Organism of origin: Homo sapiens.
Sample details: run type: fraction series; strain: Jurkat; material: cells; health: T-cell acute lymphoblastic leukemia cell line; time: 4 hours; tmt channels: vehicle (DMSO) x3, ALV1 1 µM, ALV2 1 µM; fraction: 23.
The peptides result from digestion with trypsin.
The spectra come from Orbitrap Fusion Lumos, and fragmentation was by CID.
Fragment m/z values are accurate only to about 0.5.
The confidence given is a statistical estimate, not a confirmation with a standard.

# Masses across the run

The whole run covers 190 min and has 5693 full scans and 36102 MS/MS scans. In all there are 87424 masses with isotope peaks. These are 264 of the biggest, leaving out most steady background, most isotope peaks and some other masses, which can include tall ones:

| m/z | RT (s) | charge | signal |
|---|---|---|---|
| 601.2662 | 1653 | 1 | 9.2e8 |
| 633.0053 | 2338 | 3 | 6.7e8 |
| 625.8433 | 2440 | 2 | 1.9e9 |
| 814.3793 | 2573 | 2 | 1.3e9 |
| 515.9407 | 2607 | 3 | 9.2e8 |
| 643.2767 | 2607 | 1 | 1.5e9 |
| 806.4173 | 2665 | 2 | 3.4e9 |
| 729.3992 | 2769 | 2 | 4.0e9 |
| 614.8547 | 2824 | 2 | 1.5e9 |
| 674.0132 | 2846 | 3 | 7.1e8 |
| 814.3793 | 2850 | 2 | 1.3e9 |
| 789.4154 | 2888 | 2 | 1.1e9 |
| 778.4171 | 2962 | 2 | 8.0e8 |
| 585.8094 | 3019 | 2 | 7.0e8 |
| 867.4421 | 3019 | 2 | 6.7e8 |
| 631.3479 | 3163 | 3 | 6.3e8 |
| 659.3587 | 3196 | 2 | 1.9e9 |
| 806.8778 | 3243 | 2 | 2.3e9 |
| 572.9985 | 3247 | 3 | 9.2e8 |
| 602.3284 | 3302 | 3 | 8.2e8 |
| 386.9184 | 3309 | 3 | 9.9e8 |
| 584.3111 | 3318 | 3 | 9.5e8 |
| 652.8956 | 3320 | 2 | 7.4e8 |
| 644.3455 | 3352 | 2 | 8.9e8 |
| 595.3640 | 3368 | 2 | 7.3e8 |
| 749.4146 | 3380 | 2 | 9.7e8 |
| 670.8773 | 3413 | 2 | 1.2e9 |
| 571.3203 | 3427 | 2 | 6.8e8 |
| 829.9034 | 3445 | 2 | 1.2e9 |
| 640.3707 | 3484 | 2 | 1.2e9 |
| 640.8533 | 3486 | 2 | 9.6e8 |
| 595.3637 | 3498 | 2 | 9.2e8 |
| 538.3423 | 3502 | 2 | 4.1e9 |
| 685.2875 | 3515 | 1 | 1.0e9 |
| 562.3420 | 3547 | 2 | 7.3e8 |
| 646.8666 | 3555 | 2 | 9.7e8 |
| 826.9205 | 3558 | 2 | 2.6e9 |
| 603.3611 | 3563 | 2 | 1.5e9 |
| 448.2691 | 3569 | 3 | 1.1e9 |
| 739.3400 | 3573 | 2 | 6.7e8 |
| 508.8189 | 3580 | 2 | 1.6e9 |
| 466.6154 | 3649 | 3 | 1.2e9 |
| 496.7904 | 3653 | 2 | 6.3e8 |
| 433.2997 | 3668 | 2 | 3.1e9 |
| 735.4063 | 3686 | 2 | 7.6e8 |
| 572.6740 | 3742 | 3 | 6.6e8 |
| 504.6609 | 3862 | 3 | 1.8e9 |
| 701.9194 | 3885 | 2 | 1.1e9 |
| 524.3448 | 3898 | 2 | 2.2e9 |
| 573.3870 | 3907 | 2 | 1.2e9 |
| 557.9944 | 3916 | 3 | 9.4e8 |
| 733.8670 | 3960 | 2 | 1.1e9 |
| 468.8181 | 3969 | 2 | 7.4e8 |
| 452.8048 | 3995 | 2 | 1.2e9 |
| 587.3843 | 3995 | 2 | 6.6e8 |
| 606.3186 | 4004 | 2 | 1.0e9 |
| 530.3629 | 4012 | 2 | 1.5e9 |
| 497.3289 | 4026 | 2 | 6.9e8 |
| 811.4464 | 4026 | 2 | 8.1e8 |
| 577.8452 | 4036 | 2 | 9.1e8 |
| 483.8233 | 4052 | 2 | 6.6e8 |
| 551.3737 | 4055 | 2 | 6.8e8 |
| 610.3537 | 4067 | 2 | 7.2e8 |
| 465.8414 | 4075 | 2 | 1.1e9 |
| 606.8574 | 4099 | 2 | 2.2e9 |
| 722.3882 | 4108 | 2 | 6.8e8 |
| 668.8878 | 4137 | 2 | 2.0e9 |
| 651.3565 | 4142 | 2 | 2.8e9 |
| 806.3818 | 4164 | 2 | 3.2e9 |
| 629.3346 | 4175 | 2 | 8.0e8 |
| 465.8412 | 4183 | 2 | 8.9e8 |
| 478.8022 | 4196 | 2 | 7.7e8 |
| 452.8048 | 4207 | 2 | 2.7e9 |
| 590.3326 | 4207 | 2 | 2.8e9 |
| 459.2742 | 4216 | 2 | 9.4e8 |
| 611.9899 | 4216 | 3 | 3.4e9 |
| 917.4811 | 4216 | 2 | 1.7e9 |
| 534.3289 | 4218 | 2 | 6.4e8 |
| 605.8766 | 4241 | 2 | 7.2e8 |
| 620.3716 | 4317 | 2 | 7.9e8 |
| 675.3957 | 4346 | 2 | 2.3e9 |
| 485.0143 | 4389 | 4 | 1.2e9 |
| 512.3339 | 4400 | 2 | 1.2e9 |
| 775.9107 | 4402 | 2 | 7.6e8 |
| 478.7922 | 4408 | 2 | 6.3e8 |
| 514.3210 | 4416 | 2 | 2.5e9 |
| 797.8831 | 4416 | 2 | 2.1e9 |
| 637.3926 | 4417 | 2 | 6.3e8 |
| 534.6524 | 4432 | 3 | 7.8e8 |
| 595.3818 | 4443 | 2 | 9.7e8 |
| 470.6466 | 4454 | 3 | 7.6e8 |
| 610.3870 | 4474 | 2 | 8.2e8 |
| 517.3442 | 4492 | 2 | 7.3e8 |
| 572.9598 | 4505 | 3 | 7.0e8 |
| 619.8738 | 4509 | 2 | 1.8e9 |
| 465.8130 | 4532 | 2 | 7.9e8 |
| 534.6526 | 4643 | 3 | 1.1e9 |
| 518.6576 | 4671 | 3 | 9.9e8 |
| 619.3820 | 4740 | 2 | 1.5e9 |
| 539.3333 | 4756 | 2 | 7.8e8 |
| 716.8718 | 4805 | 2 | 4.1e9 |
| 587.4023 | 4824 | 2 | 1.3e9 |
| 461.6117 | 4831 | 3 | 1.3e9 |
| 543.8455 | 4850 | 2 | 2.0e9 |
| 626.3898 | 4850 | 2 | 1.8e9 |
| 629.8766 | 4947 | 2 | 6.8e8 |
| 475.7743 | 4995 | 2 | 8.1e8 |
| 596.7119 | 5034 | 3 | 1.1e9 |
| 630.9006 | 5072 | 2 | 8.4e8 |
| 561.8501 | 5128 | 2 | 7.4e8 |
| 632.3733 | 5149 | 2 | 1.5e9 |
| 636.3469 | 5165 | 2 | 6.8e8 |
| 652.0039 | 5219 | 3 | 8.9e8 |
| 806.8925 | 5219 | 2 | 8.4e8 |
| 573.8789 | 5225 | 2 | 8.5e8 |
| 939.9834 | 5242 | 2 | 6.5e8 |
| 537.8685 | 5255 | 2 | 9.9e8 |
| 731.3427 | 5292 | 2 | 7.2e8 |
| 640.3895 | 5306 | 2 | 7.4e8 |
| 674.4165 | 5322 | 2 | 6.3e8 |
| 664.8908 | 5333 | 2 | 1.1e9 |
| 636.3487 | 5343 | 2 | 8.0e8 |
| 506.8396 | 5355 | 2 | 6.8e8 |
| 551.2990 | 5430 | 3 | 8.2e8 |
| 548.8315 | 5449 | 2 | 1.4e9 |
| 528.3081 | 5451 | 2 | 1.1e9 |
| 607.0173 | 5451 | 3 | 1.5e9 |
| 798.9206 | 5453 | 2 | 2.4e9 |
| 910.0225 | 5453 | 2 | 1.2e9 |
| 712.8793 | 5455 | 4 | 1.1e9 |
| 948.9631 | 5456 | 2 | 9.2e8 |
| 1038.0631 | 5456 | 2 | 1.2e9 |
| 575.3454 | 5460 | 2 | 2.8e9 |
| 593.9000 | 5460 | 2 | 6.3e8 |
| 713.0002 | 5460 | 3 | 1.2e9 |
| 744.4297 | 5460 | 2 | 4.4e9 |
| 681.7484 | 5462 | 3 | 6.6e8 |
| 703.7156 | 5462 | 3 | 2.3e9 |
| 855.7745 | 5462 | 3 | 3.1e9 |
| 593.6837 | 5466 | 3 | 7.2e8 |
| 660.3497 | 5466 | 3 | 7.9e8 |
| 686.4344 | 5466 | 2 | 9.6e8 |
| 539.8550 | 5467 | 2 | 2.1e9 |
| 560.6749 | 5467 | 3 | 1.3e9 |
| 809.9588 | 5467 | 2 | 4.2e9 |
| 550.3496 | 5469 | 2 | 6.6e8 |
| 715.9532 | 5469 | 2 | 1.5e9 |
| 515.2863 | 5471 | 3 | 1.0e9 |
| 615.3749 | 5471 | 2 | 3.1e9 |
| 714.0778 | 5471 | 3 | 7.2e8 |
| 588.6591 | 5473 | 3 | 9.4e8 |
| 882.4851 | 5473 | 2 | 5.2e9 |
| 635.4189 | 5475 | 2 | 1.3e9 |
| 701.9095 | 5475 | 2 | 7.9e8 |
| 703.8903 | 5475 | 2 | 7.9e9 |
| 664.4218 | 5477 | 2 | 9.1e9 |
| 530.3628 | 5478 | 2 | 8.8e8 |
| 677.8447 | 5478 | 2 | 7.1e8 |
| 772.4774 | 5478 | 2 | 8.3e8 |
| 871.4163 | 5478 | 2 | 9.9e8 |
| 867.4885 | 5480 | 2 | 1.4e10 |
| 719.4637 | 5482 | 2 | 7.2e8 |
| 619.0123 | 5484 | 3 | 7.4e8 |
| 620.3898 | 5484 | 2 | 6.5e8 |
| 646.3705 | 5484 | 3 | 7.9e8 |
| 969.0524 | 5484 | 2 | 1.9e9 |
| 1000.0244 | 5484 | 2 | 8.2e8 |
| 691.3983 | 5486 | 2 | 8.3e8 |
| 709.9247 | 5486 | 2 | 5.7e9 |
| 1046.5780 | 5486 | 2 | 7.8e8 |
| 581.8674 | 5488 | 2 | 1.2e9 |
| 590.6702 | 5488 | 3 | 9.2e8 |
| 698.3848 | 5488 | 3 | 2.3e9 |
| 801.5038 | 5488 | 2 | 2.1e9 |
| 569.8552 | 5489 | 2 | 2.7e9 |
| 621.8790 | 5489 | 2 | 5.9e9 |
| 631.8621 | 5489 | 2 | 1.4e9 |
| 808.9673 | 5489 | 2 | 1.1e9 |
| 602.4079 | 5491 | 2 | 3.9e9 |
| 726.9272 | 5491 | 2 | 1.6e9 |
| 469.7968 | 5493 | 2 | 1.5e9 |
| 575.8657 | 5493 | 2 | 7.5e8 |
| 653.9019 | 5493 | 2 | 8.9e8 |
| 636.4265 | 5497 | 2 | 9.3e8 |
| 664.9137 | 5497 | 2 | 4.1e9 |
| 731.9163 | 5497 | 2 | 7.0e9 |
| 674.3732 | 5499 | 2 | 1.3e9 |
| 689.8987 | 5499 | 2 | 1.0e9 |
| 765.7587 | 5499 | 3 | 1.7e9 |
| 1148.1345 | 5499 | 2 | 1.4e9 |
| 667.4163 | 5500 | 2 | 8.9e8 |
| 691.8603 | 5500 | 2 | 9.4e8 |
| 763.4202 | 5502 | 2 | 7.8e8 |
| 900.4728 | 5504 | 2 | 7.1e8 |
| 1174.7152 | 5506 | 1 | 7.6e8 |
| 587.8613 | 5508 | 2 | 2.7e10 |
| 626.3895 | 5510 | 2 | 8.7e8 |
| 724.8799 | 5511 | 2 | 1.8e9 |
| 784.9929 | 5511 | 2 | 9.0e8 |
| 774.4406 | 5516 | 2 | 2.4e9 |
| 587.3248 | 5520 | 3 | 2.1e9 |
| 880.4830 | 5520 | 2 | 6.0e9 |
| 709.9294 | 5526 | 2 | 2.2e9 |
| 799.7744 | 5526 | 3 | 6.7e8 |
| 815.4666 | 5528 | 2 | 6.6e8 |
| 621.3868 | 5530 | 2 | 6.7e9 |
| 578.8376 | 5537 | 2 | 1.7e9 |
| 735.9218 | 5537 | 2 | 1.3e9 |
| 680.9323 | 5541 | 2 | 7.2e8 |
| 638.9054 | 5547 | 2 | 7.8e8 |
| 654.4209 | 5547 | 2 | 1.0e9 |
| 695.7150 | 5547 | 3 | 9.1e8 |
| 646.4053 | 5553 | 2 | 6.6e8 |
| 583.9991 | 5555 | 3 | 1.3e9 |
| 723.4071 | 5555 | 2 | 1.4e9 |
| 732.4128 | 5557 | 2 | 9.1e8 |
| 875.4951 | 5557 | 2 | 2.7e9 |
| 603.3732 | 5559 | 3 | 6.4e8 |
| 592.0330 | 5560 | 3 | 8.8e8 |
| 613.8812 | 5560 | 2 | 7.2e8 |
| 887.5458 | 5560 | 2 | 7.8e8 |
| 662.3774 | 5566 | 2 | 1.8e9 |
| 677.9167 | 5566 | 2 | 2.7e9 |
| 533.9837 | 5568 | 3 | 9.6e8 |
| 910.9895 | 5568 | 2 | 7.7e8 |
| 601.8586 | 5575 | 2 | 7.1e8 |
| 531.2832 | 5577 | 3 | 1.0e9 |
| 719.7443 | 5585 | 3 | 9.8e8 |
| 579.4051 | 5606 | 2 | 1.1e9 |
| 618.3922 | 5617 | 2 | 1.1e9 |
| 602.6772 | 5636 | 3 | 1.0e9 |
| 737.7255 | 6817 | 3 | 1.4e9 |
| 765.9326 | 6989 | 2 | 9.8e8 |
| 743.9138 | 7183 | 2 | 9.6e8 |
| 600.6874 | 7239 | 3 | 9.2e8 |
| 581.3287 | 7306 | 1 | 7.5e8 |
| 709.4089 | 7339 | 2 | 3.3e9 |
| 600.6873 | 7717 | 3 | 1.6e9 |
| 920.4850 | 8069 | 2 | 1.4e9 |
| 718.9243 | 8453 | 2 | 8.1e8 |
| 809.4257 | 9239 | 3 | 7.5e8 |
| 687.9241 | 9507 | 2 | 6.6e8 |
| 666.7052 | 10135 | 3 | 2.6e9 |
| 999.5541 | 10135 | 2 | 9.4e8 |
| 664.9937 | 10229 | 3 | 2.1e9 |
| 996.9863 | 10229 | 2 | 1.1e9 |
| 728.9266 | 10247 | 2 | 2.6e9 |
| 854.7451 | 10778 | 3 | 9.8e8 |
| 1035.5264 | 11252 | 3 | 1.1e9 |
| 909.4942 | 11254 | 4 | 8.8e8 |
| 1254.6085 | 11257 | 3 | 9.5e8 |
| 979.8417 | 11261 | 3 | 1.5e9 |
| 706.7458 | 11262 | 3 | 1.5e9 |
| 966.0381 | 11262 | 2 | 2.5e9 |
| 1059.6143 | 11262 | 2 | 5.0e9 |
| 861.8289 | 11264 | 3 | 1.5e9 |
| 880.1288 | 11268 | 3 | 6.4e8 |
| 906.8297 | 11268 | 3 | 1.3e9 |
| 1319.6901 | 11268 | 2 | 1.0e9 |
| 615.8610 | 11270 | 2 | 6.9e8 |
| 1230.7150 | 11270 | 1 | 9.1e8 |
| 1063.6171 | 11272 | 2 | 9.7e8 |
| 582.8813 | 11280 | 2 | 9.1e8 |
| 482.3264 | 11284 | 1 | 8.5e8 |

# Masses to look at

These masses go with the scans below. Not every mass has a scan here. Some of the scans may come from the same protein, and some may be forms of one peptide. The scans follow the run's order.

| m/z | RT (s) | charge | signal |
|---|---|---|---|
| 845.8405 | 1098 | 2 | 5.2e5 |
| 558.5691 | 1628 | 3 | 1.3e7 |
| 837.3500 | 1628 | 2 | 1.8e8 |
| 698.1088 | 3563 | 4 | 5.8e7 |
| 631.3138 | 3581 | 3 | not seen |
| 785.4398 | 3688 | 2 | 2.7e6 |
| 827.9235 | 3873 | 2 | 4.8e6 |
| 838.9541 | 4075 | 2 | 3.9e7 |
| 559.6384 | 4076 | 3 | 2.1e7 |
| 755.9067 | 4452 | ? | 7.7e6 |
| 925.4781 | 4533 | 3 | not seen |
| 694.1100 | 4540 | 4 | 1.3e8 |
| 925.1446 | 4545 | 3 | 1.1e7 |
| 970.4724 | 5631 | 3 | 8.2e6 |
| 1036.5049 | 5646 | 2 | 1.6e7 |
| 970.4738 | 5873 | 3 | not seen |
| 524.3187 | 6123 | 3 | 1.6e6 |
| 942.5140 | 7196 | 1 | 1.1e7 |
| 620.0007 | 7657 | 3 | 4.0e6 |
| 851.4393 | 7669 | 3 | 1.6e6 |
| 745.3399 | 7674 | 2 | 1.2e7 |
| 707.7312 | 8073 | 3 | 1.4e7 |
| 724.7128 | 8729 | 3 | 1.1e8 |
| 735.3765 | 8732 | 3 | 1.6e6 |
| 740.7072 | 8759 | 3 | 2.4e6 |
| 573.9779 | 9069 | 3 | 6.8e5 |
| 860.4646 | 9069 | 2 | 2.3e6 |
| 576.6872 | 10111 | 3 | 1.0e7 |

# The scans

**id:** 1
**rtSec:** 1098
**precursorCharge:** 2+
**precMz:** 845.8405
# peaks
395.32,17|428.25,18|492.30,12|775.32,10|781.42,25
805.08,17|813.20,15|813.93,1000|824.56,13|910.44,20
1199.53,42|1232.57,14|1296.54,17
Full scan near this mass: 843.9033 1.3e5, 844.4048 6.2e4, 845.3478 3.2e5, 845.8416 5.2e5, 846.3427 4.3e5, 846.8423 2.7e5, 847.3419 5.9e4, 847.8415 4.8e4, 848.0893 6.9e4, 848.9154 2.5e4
Proposed sequence: (tmt)-M(ox)DC(cam)Q(deam)EC(cam)PEGYR
How sure: highly likely
Source protein: Filamin-A (FLNA, P21333)
Assignments: y9 (1199.53), y3 (395.32), b2 (492.30)

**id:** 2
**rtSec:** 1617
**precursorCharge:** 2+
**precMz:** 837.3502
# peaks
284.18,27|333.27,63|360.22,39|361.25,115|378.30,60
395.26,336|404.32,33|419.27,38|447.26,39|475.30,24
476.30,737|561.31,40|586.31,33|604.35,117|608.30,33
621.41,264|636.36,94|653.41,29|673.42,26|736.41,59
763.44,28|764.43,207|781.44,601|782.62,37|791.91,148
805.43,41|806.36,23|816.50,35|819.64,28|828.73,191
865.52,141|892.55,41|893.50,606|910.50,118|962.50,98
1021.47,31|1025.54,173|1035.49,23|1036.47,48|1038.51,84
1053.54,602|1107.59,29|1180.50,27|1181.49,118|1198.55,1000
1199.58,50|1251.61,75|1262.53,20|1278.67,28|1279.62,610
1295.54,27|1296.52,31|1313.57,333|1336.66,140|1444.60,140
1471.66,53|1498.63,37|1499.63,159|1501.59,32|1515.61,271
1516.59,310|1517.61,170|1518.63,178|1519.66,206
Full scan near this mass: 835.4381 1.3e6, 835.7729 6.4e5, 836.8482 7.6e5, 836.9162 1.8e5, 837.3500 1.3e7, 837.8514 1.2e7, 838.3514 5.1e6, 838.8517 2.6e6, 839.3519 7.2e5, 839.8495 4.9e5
Proposed sequence: (tmt)-MDC(cam)QEC(cam)PEGYR
How sure: almost certain
Source protein: Filamin-A (FLNA, P21333)
Assignments: y9 (1198.55), b2 (476.30), b8 (1279.62), b5 (893.50), b6 (1053.54), y6 (781.44), y3 (395.26), y10 (1313.57), y5 (621.41), b4 (764.43), parent-H2O 2+ (828.73), a6 (1025.54), b10 (1499.63), a5 (865.52), b9 (1336.66), y7 (910.50), y9-NH3 (1181.49), y5-NH3 (604.35), b1 (361.25), b3 (636.36), y8 (1038.51), a8 (1251.61), a1 (333.27), y3-NH3 (378.30), a4 (736.41), a10 (1471.66), y9 iso1 (1199.58), b6-NH3 (1036.47), y7-H2O (892.55), y6 iso1 (782.62), a3 (608.30), y10-NH3 (1296.52), y8-NH3 (1021.47), y6-H2O (763.44), y9-H2O (1180.50), y10-H2O (1295.54), b6-H2O (1035.49), b8-NH3 (1262.53)

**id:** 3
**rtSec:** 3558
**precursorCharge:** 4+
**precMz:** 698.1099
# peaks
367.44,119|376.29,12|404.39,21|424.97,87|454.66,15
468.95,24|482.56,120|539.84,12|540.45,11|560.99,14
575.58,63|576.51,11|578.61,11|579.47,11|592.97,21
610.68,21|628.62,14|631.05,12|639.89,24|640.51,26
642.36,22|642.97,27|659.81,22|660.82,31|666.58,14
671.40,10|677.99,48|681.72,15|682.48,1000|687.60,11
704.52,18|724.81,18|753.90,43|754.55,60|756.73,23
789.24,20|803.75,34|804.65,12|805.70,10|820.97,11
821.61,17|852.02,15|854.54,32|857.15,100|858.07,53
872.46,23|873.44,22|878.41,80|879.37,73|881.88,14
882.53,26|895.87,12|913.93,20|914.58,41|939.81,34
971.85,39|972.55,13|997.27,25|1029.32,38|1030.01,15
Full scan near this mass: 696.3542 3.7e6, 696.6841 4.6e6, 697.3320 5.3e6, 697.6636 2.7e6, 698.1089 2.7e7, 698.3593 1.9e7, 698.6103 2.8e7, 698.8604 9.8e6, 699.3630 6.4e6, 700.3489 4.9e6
Proposed sequence: (tmt)-YREEEM(ox)TVVEEADDDK(tmt)K(tmt)
How sure: almost certain
Source protein: Beta-catenin-like protein 1 (CTNNBL1, Q8WYA6)
Assignments: y4 2+ (482.56), y2 2+ (367.44), y3 2+ (424.97), y9 2+ (753.90), y7 2+ (639.89), b8 2+ (642.36), b4 2+ (404.39), b7 2+ (592.97), b13 2+ (913.93)

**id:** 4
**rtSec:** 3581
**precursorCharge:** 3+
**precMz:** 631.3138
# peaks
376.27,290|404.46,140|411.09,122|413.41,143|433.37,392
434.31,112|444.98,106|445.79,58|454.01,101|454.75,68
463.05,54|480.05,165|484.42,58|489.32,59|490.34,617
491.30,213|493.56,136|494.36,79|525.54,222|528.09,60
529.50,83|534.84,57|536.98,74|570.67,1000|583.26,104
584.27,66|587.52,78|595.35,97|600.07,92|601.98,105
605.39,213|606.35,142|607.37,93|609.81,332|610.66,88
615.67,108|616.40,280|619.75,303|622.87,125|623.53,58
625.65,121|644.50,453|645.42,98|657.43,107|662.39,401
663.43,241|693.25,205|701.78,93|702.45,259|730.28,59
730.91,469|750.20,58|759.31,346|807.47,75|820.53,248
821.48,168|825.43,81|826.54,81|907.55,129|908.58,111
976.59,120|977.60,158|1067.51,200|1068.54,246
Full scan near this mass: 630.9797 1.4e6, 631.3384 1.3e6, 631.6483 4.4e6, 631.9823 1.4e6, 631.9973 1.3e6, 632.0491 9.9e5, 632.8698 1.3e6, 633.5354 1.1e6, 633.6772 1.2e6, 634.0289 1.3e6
Proposed sequence: (tmt)-LGEQYSC(cam)YGDGGK(tmt)
How sure: almost certain
Source protein: BEN domain-containing protein 3 (BEND3, Q5T5X7)
Assignments: y3 (490.34), b9 2+ (644.50), y5 (662.39), y2 (433.37), b12 2+ (759.31), y1 (376.27), b5 (820.53), y4 (605.39), y3 iso1 (491.30), b7 (1067.51), b5 iso1 (821.48), y6 2+ (413.41), y7 2+ (493.56), b6 (907.55), parent-H2O 3+ (625.65), y2 iso1 (434.31), b4 (657.43), b10 2+ (701.78), y6 (825.43), y6-H2O (807.47), y8 2+ (536.98), b11 2+ (730.28), y7-H2O 2+ (484.42)

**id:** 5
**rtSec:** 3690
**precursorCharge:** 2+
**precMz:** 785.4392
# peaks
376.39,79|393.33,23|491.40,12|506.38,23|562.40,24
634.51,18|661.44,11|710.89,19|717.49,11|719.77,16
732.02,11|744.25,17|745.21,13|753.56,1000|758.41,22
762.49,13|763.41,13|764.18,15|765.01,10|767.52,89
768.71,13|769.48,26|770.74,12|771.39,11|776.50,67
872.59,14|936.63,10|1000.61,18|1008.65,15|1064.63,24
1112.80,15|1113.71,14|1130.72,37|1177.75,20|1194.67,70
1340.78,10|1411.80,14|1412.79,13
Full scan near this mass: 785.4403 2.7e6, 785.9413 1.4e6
Proposed sequence: (tmt)-YLGAM(ox)QVADK(tmt)
How sure: almost certain
Source protein: Beta-catenin-like protein 1 (CTNNBL1, Q8WYA6)
Assignments: a5 (753.56), y1 (376.39), b9 (1194.67), parent-H2O 2+ (776.50), y3 (562.40), y8 (1064.63), b1 (393.33), b2 (506.38), b7 (1008.65), y2 (491.40)

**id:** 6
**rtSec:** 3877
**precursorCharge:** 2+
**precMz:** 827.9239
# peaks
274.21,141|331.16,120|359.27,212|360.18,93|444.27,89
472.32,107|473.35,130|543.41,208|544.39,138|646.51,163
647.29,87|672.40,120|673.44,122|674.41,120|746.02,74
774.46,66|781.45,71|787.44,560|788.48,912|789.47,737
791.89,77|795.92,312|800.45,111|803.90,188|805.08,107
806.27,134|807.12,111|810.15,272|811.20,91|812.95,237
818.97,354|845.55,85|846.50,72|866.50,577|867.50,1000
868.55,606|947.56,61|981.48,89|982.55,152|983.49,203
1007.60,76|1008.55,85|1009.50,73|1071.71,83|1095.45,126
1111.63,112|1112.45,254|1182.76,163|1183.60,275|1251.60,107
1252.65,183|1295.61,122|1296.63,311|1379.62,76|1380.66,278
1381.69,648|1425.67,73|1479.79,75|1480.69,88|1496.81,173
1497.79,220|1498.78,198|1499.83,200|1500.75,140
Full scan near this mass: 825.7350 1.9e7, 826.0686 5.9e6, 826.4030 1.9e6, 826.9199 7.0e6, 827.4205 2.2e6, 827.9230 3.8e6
Proposed sequence: unidentified

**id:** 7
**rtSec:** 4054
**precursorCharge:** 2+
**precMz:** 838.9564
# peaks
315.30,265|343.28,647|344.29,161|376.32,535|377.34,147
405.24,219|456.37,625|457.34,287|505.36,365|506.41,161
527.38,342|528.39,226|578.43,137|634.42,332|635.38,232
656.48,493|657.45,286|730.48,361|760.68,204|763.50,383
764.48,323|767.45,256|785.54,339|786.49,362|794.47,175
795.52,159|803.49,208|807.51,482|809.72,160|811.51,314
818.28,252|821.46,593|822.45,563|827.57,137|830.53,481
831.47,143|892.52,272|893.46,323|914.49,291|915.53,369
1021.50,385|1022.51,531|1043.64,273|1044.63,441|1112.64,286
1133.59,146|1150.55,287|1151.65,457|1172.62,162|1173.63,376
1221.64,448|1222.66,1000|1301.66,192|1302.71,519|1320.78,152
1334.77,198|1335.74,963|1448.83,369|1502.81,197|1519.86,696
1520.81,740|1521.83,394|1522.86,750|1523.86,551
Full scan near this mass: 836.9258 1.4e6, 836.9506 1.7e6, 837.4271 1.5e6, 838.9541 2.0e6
Proposed sequence: (tmt)-LLAEEEEEEK(tmt)
How sure: almost certain
Source protein: E3 ubiquitin-protein ligase RNF168 (RNF168, Q8IYW5)
Assignments: b1 (343.28), b2 (456.37), y1 (376.32), b4 (656.48), y8 (1221.64), y6 (1021.50), y4 (763.50), y2 (505.36), b3 (527.38), b5 (785.54), y3 (634.42), b6 (914.49), y7 (1150.55), b7 (1043.64), y5 (892.52), a1 (315.30), b5-H2O (767.45), y9 (1334.77), b9 (1301.66), b8 (1172.62), y2 iso1 (506.41), y1 iso1 (377.34), y7-NH3 (1133.59)

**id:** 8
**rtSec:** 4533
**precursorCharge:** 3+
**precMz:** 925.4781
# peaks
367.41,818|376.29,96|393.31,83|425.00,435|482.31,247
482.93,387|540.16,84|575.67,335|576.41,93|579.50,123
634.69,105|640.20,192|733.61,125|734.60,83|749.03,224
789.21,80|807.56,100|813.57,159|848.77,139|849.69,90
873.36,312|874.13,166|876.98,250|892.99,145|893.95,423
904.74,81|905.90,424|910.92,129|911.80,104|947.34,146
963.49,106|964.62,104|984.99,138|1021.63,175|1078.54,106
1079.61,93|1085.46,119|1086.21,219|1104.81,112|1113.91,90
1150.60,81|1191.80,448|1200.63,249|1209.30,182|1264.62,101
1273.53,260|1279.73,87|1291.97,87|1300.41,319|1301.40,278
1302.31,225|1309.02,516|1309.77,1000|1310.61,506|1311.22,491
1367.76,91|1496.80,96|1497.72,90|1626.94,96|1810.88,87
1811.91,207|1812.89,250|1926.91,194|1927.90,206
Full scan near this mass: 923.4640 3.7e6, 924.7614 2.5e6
Proposed sequence: (tmt)-YREEEMTVVEEADDDK(tmt)K(tmt) as its M+1 isotope
How sure: almost certain
Source protein: Beta-catenin-like protein 1 (CTNNBL1, Q8WYA6)
Assignments: y2 2+ (367.41), y3 2+ (425.00), b13 2+ (905.90), y6 2+ (575.67), y4 2+ (482.31), y7 2+ (640.20), b12 2+ or y3 (848.77), y2 (733.61), y5 (1078.54), y4 or b14 2+ (963.49), b8 2+ (634.69), b4 (807.56), y1 (376.29), b13 (1810.88), y5 2+ (540.16), b1 (393.31), b7-H2O (1150.60), b4-H2O (789.21)

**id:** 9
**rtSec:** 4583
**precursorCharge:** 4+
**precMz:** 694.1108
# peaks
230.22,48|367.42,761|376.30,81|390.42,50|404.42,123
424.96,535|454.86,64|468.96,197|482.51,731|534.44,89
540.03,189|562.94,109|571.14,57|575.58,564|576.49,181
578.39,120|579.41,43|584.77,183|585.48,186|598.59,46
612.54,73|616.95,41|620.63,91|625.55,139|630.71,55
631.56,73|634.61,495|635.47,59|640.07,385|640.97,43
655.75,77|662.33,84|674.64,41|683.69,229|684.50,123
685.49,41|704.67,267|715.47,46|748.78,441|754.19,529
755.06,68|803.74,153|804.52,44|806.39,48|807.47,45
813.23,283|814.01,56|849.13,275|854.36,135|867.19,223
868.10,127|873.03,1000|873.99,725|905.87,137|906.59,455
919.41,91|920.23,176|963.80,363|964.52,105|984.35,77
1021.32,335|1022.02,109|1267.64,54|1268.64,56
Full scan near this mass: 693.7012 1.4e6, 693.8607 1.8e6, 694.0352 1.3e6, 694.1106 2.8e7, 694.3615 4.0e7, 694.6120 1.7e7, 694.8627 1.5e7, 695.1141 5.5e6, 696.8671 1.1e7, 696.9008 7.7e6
Compared with scan 3, this peptide measures about 16.00 Da lighter. Recurring here: scan 3's b4 2+, y2 2+, y3 2+, y4 2+, y7 2+ and y9 2+. Shifted by that mass, divided by the ion's charge: scan 3's b7 2+ to 584.77, b8 2+ to 634.61, b13 2+ to 905.87.
Proposed sequence: (tmt)-YREEEMTVVEEADDDK(tmt)K(tmt)
How sure: almost certain
Source protein: Beta-catenin-like protein 1 (CTNNBL1, Q8WYA6)
Assignments: y2 2+ (367.42), y4 2+ (482.51), y6 2+ (575.58), y3 2+ (424.96), y9 2+ (754.19), b8 2+ (634.61), b10 2+ (748.78), y7 2+ (640.07), b14 2+ or y4 (963.80), b15 2+ (1021.32), b11 2+ (813.23), y8 2+ (704.67), b9 2+ (683.69), b5 2+ (468.96), y5 2+ (540.03), b7 2+ (584.77), y10 2+ or b11-H2O 2+ (803.74), b8-H2O 2+ (625.55), b13 2+ (905.87), y11 2+ (854.36), b4 2+ (404.42), y12 2+ or b5-NH3 (919.41), b6 2+ (534.44), y1 (376.30), y13 2+ (984.35), b8 (1267.64), y2-H2O (715.47)

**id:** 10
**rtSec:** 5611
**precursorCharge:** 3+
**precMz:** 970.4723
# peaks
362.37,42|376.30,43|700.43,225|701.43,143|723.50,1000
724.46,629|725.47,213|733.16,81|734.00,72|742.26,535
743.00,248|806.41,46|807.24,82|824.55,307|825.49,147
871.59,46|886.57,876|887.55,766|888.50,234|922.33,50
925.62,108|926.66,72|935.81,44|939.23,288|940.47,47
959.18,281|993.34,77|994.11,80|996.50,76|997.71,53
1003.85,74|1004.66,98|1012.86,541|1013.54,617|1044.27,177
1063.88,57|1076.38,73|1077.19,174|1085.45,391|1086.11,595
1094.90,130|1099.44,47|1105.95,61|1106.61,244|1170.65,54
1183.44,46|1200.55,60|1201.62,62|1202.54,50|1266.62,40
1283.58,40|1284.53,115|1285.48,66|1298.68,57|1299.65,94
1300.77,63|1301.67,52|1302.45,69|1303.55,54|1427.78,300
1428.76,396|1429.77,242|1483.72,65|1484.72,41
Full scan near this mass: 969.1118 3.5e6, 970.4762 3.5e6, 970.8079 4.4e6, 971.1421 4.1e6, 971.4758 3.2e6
Proposed sequence: (tmt)-SLGNVWPGEEEPC(cam)NDATTPSYK(tmt)
How sure: highly likely
Source protein: BEN domain-containing protein 3 (BEND3, Q5T5X7)
Assignments: y4 (723.50), b6 (886.57), y16 2+ (1012.86), y11 2+ (742.26), y5 (824.55), b11 (1427.78), b5 (700.43), y5 iso1 (825.49), y6 (925.62), y11-H2O 2+ (733.16), y7 (996.50), y6 iso1 (926.66), b10 (1298.68), y12 2+ (806.41), y1 (376.30), y4 2+ (362.37)

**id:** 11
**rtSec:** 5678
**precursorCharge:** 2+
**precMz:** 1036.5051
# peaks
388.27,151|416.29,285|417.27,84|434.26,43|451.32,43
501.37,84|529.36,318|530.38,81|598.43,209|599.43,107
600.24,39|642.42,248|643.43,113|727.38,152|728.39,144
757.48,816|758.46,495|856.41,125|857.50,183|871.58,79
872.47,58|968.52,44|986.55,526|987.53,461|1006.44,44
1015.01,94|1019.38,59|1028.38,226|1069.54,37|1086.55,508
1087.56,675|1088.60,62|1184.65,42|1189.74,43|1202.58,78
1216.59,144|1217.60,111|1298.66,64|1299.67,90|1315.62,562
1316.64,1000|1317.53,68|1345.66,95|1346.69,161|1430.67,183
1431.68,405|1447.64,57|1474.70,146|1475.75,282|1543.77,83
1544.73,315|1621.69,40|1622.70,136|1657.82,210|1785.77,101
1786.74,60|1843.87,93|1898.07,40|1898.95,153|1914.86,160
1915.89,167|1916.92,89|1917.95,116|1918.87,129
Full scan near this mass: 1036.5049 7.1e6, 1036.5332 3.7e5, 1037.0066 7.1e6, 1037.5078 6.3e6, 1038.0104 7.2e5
Proposed sequence: (tmt)-GEIIDNDTEEEFYLR
How sure: almost certain
Source protein: Beta-catenin-like protein 1 (CTNNBL1, Q8WYA6)
Assignments: b5 (757.48), b8 (1087.56), y10 (1315.62), b7 (986.55), y8 (1086.55), b5 iso1 (758.46), b3 (529.36), b2 (416.29), b4 (642.42), y4 (598.43), y11 (1430.67), y5 (727.38), a2 (388.27), b11 (1474.70), b9 (1216.59), y6 (856.41), b4 iso1 (643.43), b9 iso1 (1217.60), y4 iso1 (599.43), y14 (1785.77), b10 (1345.66), b2 iso1 (417.27), a3 (501.37), y12 (1543.77), b3 iso1 (530.38), b6 (871.58), y10-NH3 (1298.66), b8 iso1 (1088.60), y14 iso1 (1786.74), y3 (451.32), y3-NH3 (434.26), y9-NH3 (1184.65), b12 (1621.69), b14 (1898.07)

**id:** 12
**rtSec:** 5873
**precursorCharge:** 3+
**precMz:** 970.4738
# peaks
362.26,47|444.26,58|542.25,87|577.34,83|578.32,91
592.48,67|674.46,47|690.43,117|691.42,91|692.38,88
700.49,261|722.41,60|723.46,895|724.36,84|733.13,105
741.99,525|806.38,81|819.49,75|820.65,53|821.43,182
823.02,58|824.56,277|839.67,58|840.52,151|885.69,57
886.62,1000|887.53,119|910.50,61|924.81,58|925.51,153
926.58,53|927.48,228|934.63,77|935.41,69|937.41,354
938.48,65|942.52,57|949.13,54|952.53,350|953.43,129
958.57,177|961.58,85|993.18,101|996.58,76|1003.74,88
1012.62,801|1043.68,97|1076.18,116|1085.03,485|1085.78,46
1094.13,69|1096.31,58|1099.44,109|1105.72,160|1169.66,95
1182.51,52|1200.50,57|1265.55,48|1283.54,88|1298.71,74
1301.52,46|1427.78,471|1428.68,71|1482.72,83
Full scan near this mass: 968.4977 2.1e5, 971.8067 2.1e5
Same precursor as scan 10, but 4 min later. Shared peaks include that scan's y4, y4 2+, y5, y6, y7, y11 2+, y12 2+ and y16 2+.
Proposed sequence: (tmt)-SLGNVWPGEEEPC(cam)NDATTPSYK(tmt)
How sure: highly likely
Source protein: BEN domain-containing protein 3 (BEND3, Q5T5X7)
Assignments: b6 (886.62), y4 (723.46), y16 2+ (1012.62), y11 2+ (741.99), b18-H2O 2+ (1085.03), b11 (1427.78), y5 (824.56), b5 (700.49), y17 2+ (1105.72), y6 (925.51), b6 iso1 (887.53), y11-H2O 2+ (733.13), b16 2+ (993.18), b17 2+ (1043.68), b9 (1169.66), y16-H2O 2+ (1003.74), y4 iso1 (724.36), y11 (1482.72), y12 2+ (806.38), y7 (996.58), b10 (1298.71), b11 iso1 (1428.68), b18 2+ (1094.13), y4 2+ (362.26)

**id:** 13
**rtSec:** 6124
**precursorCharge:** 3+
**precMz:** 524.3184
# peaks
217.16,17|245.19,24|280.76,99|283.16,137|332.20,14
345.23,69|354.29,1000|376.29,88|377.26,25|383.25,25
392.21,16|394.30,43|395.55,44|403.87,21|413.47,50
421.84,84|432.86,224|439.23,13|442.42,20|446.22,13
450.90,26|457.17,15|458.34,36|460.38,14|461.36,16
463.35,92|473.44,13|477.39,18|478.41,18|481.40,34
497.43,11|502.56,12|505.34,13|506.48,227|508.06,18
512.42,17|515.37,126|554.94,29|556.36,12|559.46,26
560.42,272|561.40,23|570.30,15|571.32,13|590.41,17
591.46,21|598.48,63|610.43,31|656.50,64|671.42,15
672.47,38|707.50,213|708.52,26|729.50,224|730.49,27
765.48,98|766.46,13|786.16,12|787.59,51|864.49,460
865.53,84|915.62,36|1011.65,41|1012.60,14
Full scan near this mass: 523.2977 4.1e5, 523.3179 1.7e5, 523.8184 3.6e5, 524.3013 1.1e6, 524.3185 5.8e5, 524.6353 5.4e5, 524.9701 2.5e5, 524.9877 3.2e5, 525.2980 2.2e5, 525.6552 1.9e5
Proposed sequence: (tmt)-LIC(cam)LPGQPSK(tmt)
How sure: almost certain
Source protein: Protein PTHB1 (BBS9, Q3SYG4)
Assignments: y3 (560.42), b7 2+ (506.48), b4 (729.50), y3 2+ (280.76), y2 (463.35), y1 (376.29), y6 2+ (421.84), b7 (1011.65), b8 2+ (554.94), b4 iso1 (730.49), y1 iso1 (377.26), y3 iso1 (561.40), b6 2+ (442.42), b7 iso1 (1012.60)

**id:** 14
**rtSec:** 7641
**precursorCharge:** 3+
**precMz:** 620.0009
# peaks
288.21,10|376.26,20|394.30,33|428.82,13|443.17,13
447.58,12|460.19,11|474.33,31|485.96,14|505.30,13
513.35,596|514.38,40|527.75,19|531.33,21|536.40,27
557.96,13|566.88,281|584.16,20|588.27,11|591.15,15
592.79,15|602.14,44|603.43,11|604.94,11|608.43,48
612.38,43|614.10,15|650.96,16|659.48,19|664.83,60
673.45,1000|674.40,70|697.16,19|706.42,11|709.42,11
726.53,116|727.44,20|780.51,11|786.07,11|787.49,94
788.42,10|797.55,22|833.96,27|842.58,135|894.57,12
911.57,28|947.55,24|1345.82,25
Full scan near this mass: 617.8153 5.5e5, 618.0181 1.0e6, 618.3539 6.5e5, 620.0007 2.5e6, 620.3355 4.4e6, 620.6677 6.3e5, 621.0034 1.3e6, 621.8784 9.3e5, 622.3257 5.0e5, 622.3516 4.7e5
Proposed sequence: (tmt)-IMAEIC(cam)NANVPQIR
How sure: almost certain
Source protein: Beta-catenin-like protein 1 (CTNNBL1, Q8WYA6)
Assignments: b10 2+ (673.45), y4 (513.35), b8 2+ (566.88), b13 2+ (842.58), y6 (726.53), b5 (787.49), y5 (612.38), y4 iso1 (514.38), b5 2+ (394.30), b2 (474.33), y8 (911.57), y9 2+ (536.40), b10 (1345.82), b6 (947.55), y7 (797.55), b7 2+ (531.33), y6 iso1 (727.44), b5 iso1 (788.42)

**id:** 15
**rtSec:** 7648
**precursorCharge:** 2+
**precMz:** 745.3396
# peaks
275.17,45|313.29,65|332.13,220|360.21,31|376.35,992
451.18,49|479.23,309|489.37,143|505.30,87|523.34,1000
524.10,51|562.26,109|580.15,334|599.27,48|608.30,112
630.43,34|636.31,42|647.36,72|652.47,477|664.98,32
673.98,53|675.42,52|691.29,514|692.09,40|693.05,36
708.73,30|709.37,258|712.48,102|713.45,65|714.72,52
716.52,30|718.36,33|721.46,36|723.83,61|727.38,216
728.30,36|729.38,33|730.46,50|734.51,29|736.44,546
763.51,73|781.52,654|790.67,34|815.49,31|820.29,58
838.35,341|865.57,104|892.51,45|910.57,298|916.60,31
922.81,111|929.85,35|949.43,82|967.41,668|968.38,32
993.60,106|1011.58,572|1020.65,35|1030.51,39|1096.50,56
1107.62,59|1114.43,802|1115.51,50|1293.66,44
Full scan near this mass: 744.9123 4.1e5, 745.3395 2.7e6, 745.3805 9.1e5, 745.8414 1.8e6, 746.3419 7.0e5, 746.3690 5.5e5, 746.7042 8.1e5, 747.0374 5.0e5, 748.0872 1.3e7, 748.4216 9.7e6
Proposed sequence: (ac)-MRMTM(ox)EEM(ox)K(tmt)
How sure: more likely than not
Not ruled out: (ac)-MRM(ox)TMEEM(ox)K(tmt) (less likely)
The fragments leave the site open.
Source protein: Programmed cell death protein 10 (PDCD10, Q9BUL8)
Assignments (top candidate): y2 (523.34), y1 (376.35), b8 (1114.43), b7 (967.41), y4 (781.52), parent-H2O 2+ (736.44), b5-H2O (691.29), y3 (652.47), b6 (838.35), b5 (709.37), b4 (562.26), y2-H2O (505.30), b7-H2O (949.43), y4-H2O (763.51), b2-NH3 (313.29), b6-H2O (820.29), b8-H2O (1096.50), b8 iso1 (1115.51), b5-H2O iso1 (692.09), b7 iso1 (968.38)

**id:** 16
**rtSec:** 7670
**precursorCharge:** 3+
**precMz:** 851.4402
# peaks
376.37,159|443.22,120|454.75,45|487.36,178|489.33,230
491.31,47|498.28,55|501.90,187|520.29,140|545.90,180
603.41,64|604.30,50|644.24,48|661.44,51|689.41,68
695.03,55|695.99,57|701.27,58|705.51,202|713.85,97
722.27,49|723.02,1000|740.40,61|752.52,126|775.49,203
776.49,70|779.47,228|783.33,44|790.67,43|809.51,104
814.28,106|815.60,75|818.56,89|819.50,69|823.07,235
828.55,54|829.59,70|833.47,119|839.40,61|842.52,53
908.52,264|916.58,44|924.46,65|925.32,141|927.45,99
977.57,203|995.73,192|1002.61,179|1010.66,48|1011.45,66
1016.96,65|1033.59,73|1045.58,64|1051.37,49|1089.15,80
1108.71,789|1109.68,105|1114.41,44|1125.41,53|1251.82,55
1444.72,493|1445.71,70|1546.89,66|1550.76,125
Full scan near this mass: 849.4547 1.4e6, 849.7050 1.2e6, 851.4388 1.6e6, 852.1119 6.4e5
Proposed sequence: (tmt)-AWPPAGVSLPDDDPEAGQGSK(tmt)
How sure: almost certain
Source protein: Aryl hydrocarbon receptor nuclear translocator (ARNT, P27540)
Assignments: y12 2+ (723.02), b9 (1108.71), y12 (1444.72), b7 (908.52), y14 2+ (823.07), y13 2+ (779.47), b8-H2O (977.57), y5 (705.51), b8 (995.73), y8 2+ (501.90), y8 (1002.61), b2 (487.36), y1 (376.37), y3 (520.29), b5 (752.52), b13 (1550.76), b9 iso1 (1109.68), b6 (809.51), y17-H2O 2+ (927.45), y12-H2O 2+ (713.85), b20 2+ (1089.15), b14-H2O 2+ (815.60), y19 2+ (1033.59), y12 iso1 (1445.71), b18 2+ (1016.96), b16 2+ (924.46), b10 2+ (603.41), b19 2+ (1045.58)

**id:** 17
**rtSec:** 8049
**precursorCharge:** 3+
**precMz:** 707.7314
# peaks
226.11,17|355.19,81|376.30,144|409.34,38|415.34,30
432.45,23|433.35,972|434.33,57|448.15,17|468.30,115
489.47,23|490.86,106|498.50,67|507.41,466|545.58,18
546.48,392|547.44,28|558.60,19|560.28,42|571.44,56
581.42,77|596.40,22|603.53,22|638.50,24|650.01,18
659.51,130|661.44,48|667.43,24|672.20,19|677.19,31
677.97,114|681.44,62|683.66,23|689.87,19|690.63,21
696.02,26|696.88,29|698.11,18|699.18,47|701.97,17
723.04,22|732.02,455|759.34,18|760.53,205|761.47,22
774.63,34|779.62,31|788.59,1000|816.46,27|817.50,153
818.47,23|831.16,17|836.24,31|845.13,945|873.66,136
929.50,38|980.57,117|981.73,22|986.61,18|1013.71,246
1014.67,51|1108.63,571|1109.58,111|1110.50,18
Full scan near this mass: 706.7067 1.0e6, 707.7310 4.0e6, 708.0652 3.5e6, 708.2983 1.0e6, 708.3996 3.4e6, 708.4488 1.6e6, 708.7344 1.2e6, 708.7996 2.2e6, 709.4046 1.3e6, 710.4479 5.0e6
Proposed sequence: (tmt)-C(cam)VATVGYQPQELLGK(tmt)
How sure: almost certain
Source protein: Aryl hydrocarbon receptor nuclear translocator (ARNT, P27540)
Assignments: y5 (788.59), y2 (433.35), b13 2+ (845.13), b8 (1108.63), y7 2+ (507.41), b11 2+ (732.02), y3 (546.48), y7 (1013.71), b5 (760.53), b6 (817.50), y1 (376.30), b14 2+ (873.66), y4 (659.51), b7 (980.57), b8 iso1 (1109.58), b7 2+ (490.86), y10 2+ (681.44), y2 iso1 (434.33), y8 2+ (571.44), y7 iso1 (1014.67), b4 (661.44), b3 (560.28), b12-H2O 2+ (779.62), y2-H2O (415.34), y3 iso1 (547.44), b10 2+ (667.43), b6 iso1 (818.47), b2 (489.47), b7 iso1 (981.73), b9 2+ (603.53), b5 iso1 (761.47)

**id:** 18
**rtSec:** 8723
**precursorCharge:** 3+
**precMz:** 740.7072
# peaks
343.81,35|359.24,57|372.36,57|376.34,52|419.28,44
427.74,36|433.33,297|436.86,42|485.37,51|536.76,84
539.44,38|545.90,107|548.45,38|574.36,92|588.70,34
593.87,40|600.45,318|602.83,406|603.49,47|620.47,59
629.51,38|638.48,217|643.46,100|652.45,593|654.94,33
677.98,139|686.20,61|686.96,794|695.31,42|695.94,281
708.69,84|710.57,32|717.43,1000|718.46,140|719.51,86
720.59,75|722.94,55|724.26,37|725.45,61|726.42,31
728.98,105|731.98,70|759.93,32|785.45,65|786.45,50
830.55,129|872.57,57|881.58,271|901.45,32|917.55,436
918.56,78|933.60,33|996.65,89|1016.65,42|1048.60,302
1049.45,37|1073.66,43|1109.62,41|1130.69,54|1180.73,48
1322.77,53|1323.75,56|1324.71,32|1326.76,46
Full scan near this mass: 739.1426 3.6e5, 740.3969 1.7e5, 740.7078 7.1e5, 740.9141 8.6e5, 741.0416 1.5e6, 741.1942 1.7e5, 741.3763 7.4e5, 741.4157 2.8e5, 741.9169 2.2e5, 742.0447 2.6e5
Proposed sequence: (tmt)-HTAM(ox)VSW(diox)GGVSIPNSPFR
How sure: highly likely
Source protein: Filamin-A (FLNA, P21333)
Assignments: y6 (717.43), b11-H2O 2+ (686.96), b10 2+ (652.45), y8 (917.55), b9 2+ (602.83), b11 2+ (695.94), y7 (830.55), b7 2+ (545.90), b10-H2O 2+ (643.46), b8 2+ (574.36), y8 iso1 (918.56), b5 (785.45), y5 (620.47), b6 (872.57), y6 2+ (359.24), y11 (1130.69), y3 (419.28), y10 (1073.66), y9 (1016.65), b6 2+ (436.86), b3 (539.44), b4 2+ (343.81), b15 2+ (901.45)

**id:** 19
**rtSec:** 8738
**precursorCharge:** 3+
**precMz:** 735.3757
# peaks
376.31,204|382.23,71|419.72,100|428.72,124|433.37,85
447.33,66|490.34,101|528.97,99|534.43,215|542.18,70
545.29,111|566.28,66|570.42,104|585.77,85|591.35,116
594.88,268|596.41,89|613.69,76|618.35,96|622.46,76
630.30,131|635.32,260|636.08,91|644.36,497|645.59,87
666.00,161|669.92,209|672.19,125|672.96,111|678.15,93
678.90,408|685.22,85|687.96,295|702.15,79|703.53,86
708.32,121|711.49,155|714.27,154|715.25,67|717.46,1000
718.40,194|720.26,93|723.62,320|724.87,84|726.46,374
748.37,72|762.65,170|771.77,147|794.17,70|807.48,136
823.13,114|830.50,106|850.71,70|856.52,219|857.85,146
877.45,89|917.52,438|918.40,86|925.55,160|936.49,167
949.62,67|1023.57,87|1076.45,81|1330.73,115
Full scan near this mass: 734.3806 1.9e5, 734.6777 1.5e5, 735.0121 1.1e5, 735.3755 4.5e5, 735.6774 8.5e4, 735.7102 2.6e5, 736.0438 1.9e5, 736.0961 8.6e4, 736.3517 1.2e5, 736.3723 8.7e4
Compared with scan 18, this peptide measures about 15.99 Da lighter. The peaks in common include scan 18's y6, y7 and y8. Moved by the same mass, divided by the ion's charge: that scan's b6 to 856.52, b6 2+ to 428.72, b9 2+ to 594.88, b10 2+ to 644.36, b11 2+ to 687.96.
Proposed sequence: (tmt)-HTAMVSW(diox)GGVSIPNSPFR
How sure: more likely than not
Source protein: Filamin-A (FLNA, P21333), if the peptide is right
Assignments: y6 (717.46), b10 2+ (644.36), y8 (917.52), b11-H2O 2+ (678.90), b11 2+ (687.96), b9 2+ (594.88), b10-H2O 2+ (635.32), b6 (856.52), b6 2+ (428.72), y7 (830.50), y8 iso1 (918.40), b9-H2O 2+ (585.77)

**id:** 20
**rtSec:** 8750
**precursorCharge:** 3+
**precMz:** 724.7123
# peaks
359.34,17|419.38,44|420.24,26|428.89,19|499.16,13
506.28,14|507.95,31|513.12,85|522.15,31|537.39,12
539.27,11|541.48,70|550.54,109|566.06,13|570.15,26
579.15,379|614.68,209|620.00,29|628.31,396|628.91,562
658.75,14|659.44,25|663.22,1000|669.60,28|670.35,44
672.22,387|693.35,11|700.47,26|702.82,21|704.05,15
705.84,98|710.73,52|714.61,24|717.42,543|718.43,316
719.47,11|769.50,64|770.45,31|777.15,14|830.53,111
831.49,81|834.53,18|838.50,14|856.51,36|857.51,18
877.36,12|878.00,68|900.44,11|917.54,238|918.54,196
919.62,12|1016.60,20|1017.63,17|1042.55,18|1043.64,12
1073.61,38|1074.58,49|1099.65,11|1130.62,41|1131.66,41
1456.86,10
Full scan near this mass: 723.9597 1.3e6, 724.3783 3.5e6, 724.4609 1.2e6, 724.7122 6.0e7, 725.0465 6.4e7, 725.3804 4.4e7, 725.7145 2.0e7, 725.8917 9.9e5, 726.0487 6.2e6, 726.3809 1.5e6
Against scan 18, this peptide measures about 47.98 Da lighter. Recurring here: that scan's y3, y6, y7, y8, y9, y10 and y11. Moved by the same mass, divided by the ion's charge: that scan's b8 2+ to 550.54, b9 2+ to 579.15, b10 2+ to 628.31, b11 2+ to 672.22.
Proposed sequence: (tmt)-HTAMVSWGGVSIPNSPFR
How sure: almost certain
Source protein: Filamin-A (FLNA, P21333)
Assignments: b11-H2O 2+ (663.22), y6 (717.42), b10 2+ (628.31), b11 2+ (672.22), b9 2+ (579.15), y6 iso1 (718.43), y8 (917.54), y7 (830.53), b8 2+ (550.54), b5 (769.50), b4 (670.35), y3 (419.38), y11 (1130.62), y10 (1073.61), b6 (856.51), b5 iso1 (770.45), y6-NH3 (700.47), y9 (1016.60), b7 (1042.55), b6 iso1 (857.51), y9 iso1 (1017.63), b7 iso1 (1043.64), b8 (1099.65)

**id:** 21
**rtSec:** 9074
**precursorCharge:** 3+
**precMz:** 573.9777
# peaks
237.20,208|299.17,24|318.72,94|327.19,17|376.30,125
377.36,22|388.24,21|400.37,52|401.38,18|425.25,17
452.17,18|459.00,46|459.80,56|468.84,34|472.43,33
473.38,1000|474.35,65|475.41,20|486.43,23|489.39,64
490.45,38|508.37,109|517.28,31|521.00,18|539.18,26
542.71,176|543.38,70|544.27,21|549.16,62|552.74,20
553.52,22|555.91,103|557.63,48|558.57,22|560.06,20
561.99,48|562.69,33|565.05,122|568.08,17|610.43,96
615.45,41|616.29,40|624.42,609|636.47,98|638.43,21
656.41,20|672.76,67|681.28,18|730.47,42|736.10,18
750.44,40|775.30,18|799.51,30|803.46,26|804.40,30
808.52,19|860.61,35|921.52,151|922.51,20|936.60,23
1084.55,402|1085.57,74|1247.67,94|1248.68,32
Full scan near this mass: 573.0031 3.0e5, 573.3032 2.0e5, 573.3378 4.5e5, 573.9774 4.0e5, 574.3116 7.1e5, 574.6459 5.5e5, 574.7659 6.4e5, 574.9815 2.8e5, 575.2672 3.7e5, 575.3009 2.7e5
Proposed sequence: LFGYEPTIYYPK(tmt)
How sure: almost certain
Source protein: NAD(P)H-hydrate epimerase (NAXE, Q8NCW5)
Assignments: y2 (473.38), b10 2+ (624.42), b9 (1084.55), y2 2+ (237.20), b9 2+ (542.71), b8 (921.52), y1 (376.30), y7 2+ (555.91), y3 (636.47), b5 (610.43), y3 2+ (318.72), b10 (1247.67), b9 iso1 (1085.57), y2 iso1 (474.35), y4 2+ (400.37), y10 2+ (730.47), b10-H2O 2+ (615.45), b10 iso1 (1248.68), y4 (799.51), y1 iso1 (377.36), b8 iso1 (922.51), b7 (808.52)

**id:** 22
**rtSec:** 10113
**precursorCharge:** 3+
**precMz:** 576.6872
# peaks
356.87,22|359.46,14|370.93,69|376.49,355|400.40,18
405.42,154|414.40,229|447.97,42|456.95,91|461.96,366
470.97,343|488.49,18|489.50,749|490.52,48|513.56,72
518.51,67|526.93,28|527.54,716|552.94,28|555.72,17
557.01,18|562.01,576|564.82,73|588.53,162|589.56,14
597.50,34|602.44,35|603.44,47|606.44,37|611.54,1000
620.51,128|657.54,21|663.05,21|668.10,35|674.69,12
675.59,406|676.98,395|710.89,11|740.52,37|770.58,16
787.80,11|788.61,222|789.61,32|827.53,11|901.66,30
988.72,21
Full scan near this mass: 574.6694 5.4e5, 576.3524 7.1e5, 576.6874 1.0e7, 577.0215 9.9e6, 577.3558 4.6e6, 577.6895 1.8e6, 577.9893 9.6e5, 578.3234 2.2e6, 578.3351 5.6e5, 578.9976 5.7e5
Proposed sequence: (tmt)-EPFHSILSVLK(tmt)
How sure: almost certain
Source protein: NAD(P)H-hydrate epimerase (NAXE, Q8NCW5)
Assignments: b9-H2O 2+ (611.54), y2 (489.50), b7 2+ (527.54), b8-H2O 2+ (562.01), y4 (675.59), b10 2+ (676.98), b6-H2O 2+ (461.96), y1 (376.49), b6 2+ (470.97), b5 2+ (414.40), y5 (788.61), y3 (588.53), b5-H2O 2+ (405.42), b9 2+ (620.51), b4 2+ (370.93), b7-H2O 2+ (518.51), y2 iso1 (490.52), b3 (603.44), b4 (740.52), b10-H2O 2+ (668.10), y5 iso1 (789.61), y6 (901.66), y7 (988.72), y4-H2O (657.54), y3 iso1 (589.56), b5 (827.53)

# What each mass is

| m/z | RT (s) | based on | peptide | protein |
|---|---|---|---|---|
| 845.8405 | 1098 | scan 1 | (tmt)-M(ox)DC(cam)Q(deam)EC(cam)PEGYR | FLNA |
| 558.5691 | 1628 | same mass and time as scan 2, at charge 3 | (tmt)-MDC(cam)QEC(cam)PEGYR | FLNA |
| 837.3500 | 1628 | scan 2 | (tmt)-MDC(cam)QEC(cam)PEGYR | FLNA |
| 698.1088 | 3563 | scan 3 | (tmt)-YREEEM(ox)TVVEEADDDK(tmt)K(tmt) | CTNNBL1 |
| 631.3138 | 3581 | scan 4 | (tmt)-LGEQYSC(cam)YGDGGK(tmt) | BEND3 |
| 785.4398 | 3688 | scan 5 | (tmt)-YLGAM(ox)QVADK(tmt) | CTNNBL1 |
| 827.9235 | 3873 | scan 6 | unknown | - |
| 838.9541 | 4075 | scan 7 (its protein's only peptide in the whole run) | (tmt)-LLAEEEEEEK(tmt) | RNF168 (rests on one peptide) |
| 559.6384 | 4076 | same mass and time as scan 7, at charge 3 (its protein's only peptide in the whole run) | (tmt)-LLAEEEEEEK(tmt) | RNF168 (rests on one peptide) |
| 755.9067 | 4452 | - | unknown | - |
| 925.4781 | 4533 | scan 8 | (tmt)-YREEEMTVVEEADDDK(tmt)K(tmt) as its M+1 isotope | CTNNBL1 |
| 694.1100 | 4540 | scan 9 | (tmt)-YREEEMTVVEEADDDK(tmt)K(tmt) | CTNNBL1 |
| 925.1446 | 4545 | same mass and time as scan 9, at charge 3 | (tmt)-YREEEMTVVEEADDDK(tmt)K(tmt) | CTNNBL1 |
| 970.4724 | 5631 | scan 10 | (tmt)-SLGNVWPGEEEPC(cam)NDATTPSYK(tmt) | BEND3 |
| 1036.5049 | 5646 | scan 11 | (tmt)-GEIIDNDTEEEFYLR | CTNNBL1 |
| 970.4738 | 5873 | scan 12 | (tmt)-SLGNVWPGEEEPC(cam)NDATTPSYK(tmt) | BEND3 |
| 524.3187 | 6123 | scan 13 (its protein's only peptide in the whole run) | (tmt)-LIC(cam)LPGQPSK(tmt) | BBS9 (rests on one peptide) |
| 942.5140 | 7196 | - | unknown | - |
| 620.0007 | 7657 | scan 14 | (tmt)-IMAEIC(cam)NANVPQIR | CTNNBL1 |
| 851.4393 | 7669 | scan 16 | (tmt)-AWPPAGVSLPDDDPEAGQGSK(tmt) | ARNT |
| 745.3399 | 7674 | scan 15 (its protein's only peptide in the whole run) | (ac)-MRMTM(ox)EEM(ox)K(tmt) (site uncertain) | PDCD10 (rests on one peptide) |
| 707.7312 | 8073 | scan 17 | (tmt)-C(cam)VATVGYQPQELLGK(tmt) | ARNT |
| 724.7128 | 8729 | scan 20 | (tmt)-HTAMVSWGGVSIPNSPFR | FLNA |
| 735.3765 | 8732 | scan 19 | (tmt)-HTAMVSW(diox)GGVSIPNSPFR (uncertain) | FLNA, if the peptide is right |
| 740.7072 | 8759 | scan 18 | (tmt)-HTAM(ox)VSW(diox)GGVSIPNSPFR | FLNA |
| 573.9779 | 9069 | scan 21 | LFGYEPTIYYPK(tmt) | NAXE |
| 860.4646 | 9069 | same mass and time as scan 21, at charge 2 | LFGYEPTIYYPK(tmt) | NAXE |
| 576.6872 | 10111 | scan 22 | (tmt)-EPFHSILSVLK(tmt) | NAXE |

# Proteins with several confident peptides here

- Scans 1, 2, 18 and 20: 2 peptides of Filamin-A (FLNA, P21333). These scans cover residues 743-760 and 2474-2484 of its 2647 residues. Scan 19 may belong here too.
- Scans 3, 5, 8, 9, 11 and 14: 4 peptides of Beta-catenin-like protein 1 (CTNNBL1, Q8WYA6). These scans cover residues 41-57, 448-457, 470-484 and 499-512 of its 563 residues.
- Scans 4, 10 and 12: 2 peptides of BEN domain-containing protein 3 (BEND3, Q5T5X7). These scans cover residues 107-128 and 428-440 of its 828 residues.
- Scans 16 and 17: 2 peptides of Aryl hydrocarbon receptor nuclear translocator (ARNT, P27540). These scans cover residues 314-334 and 380-394 of its 789 residues.
- Scans 21 and 22: 2 peptides of NAD(P)H-hydrate epimerase (NAXE, Q8NCW5). These scans cover residues 133-144 and 198-208 of its 288 residues.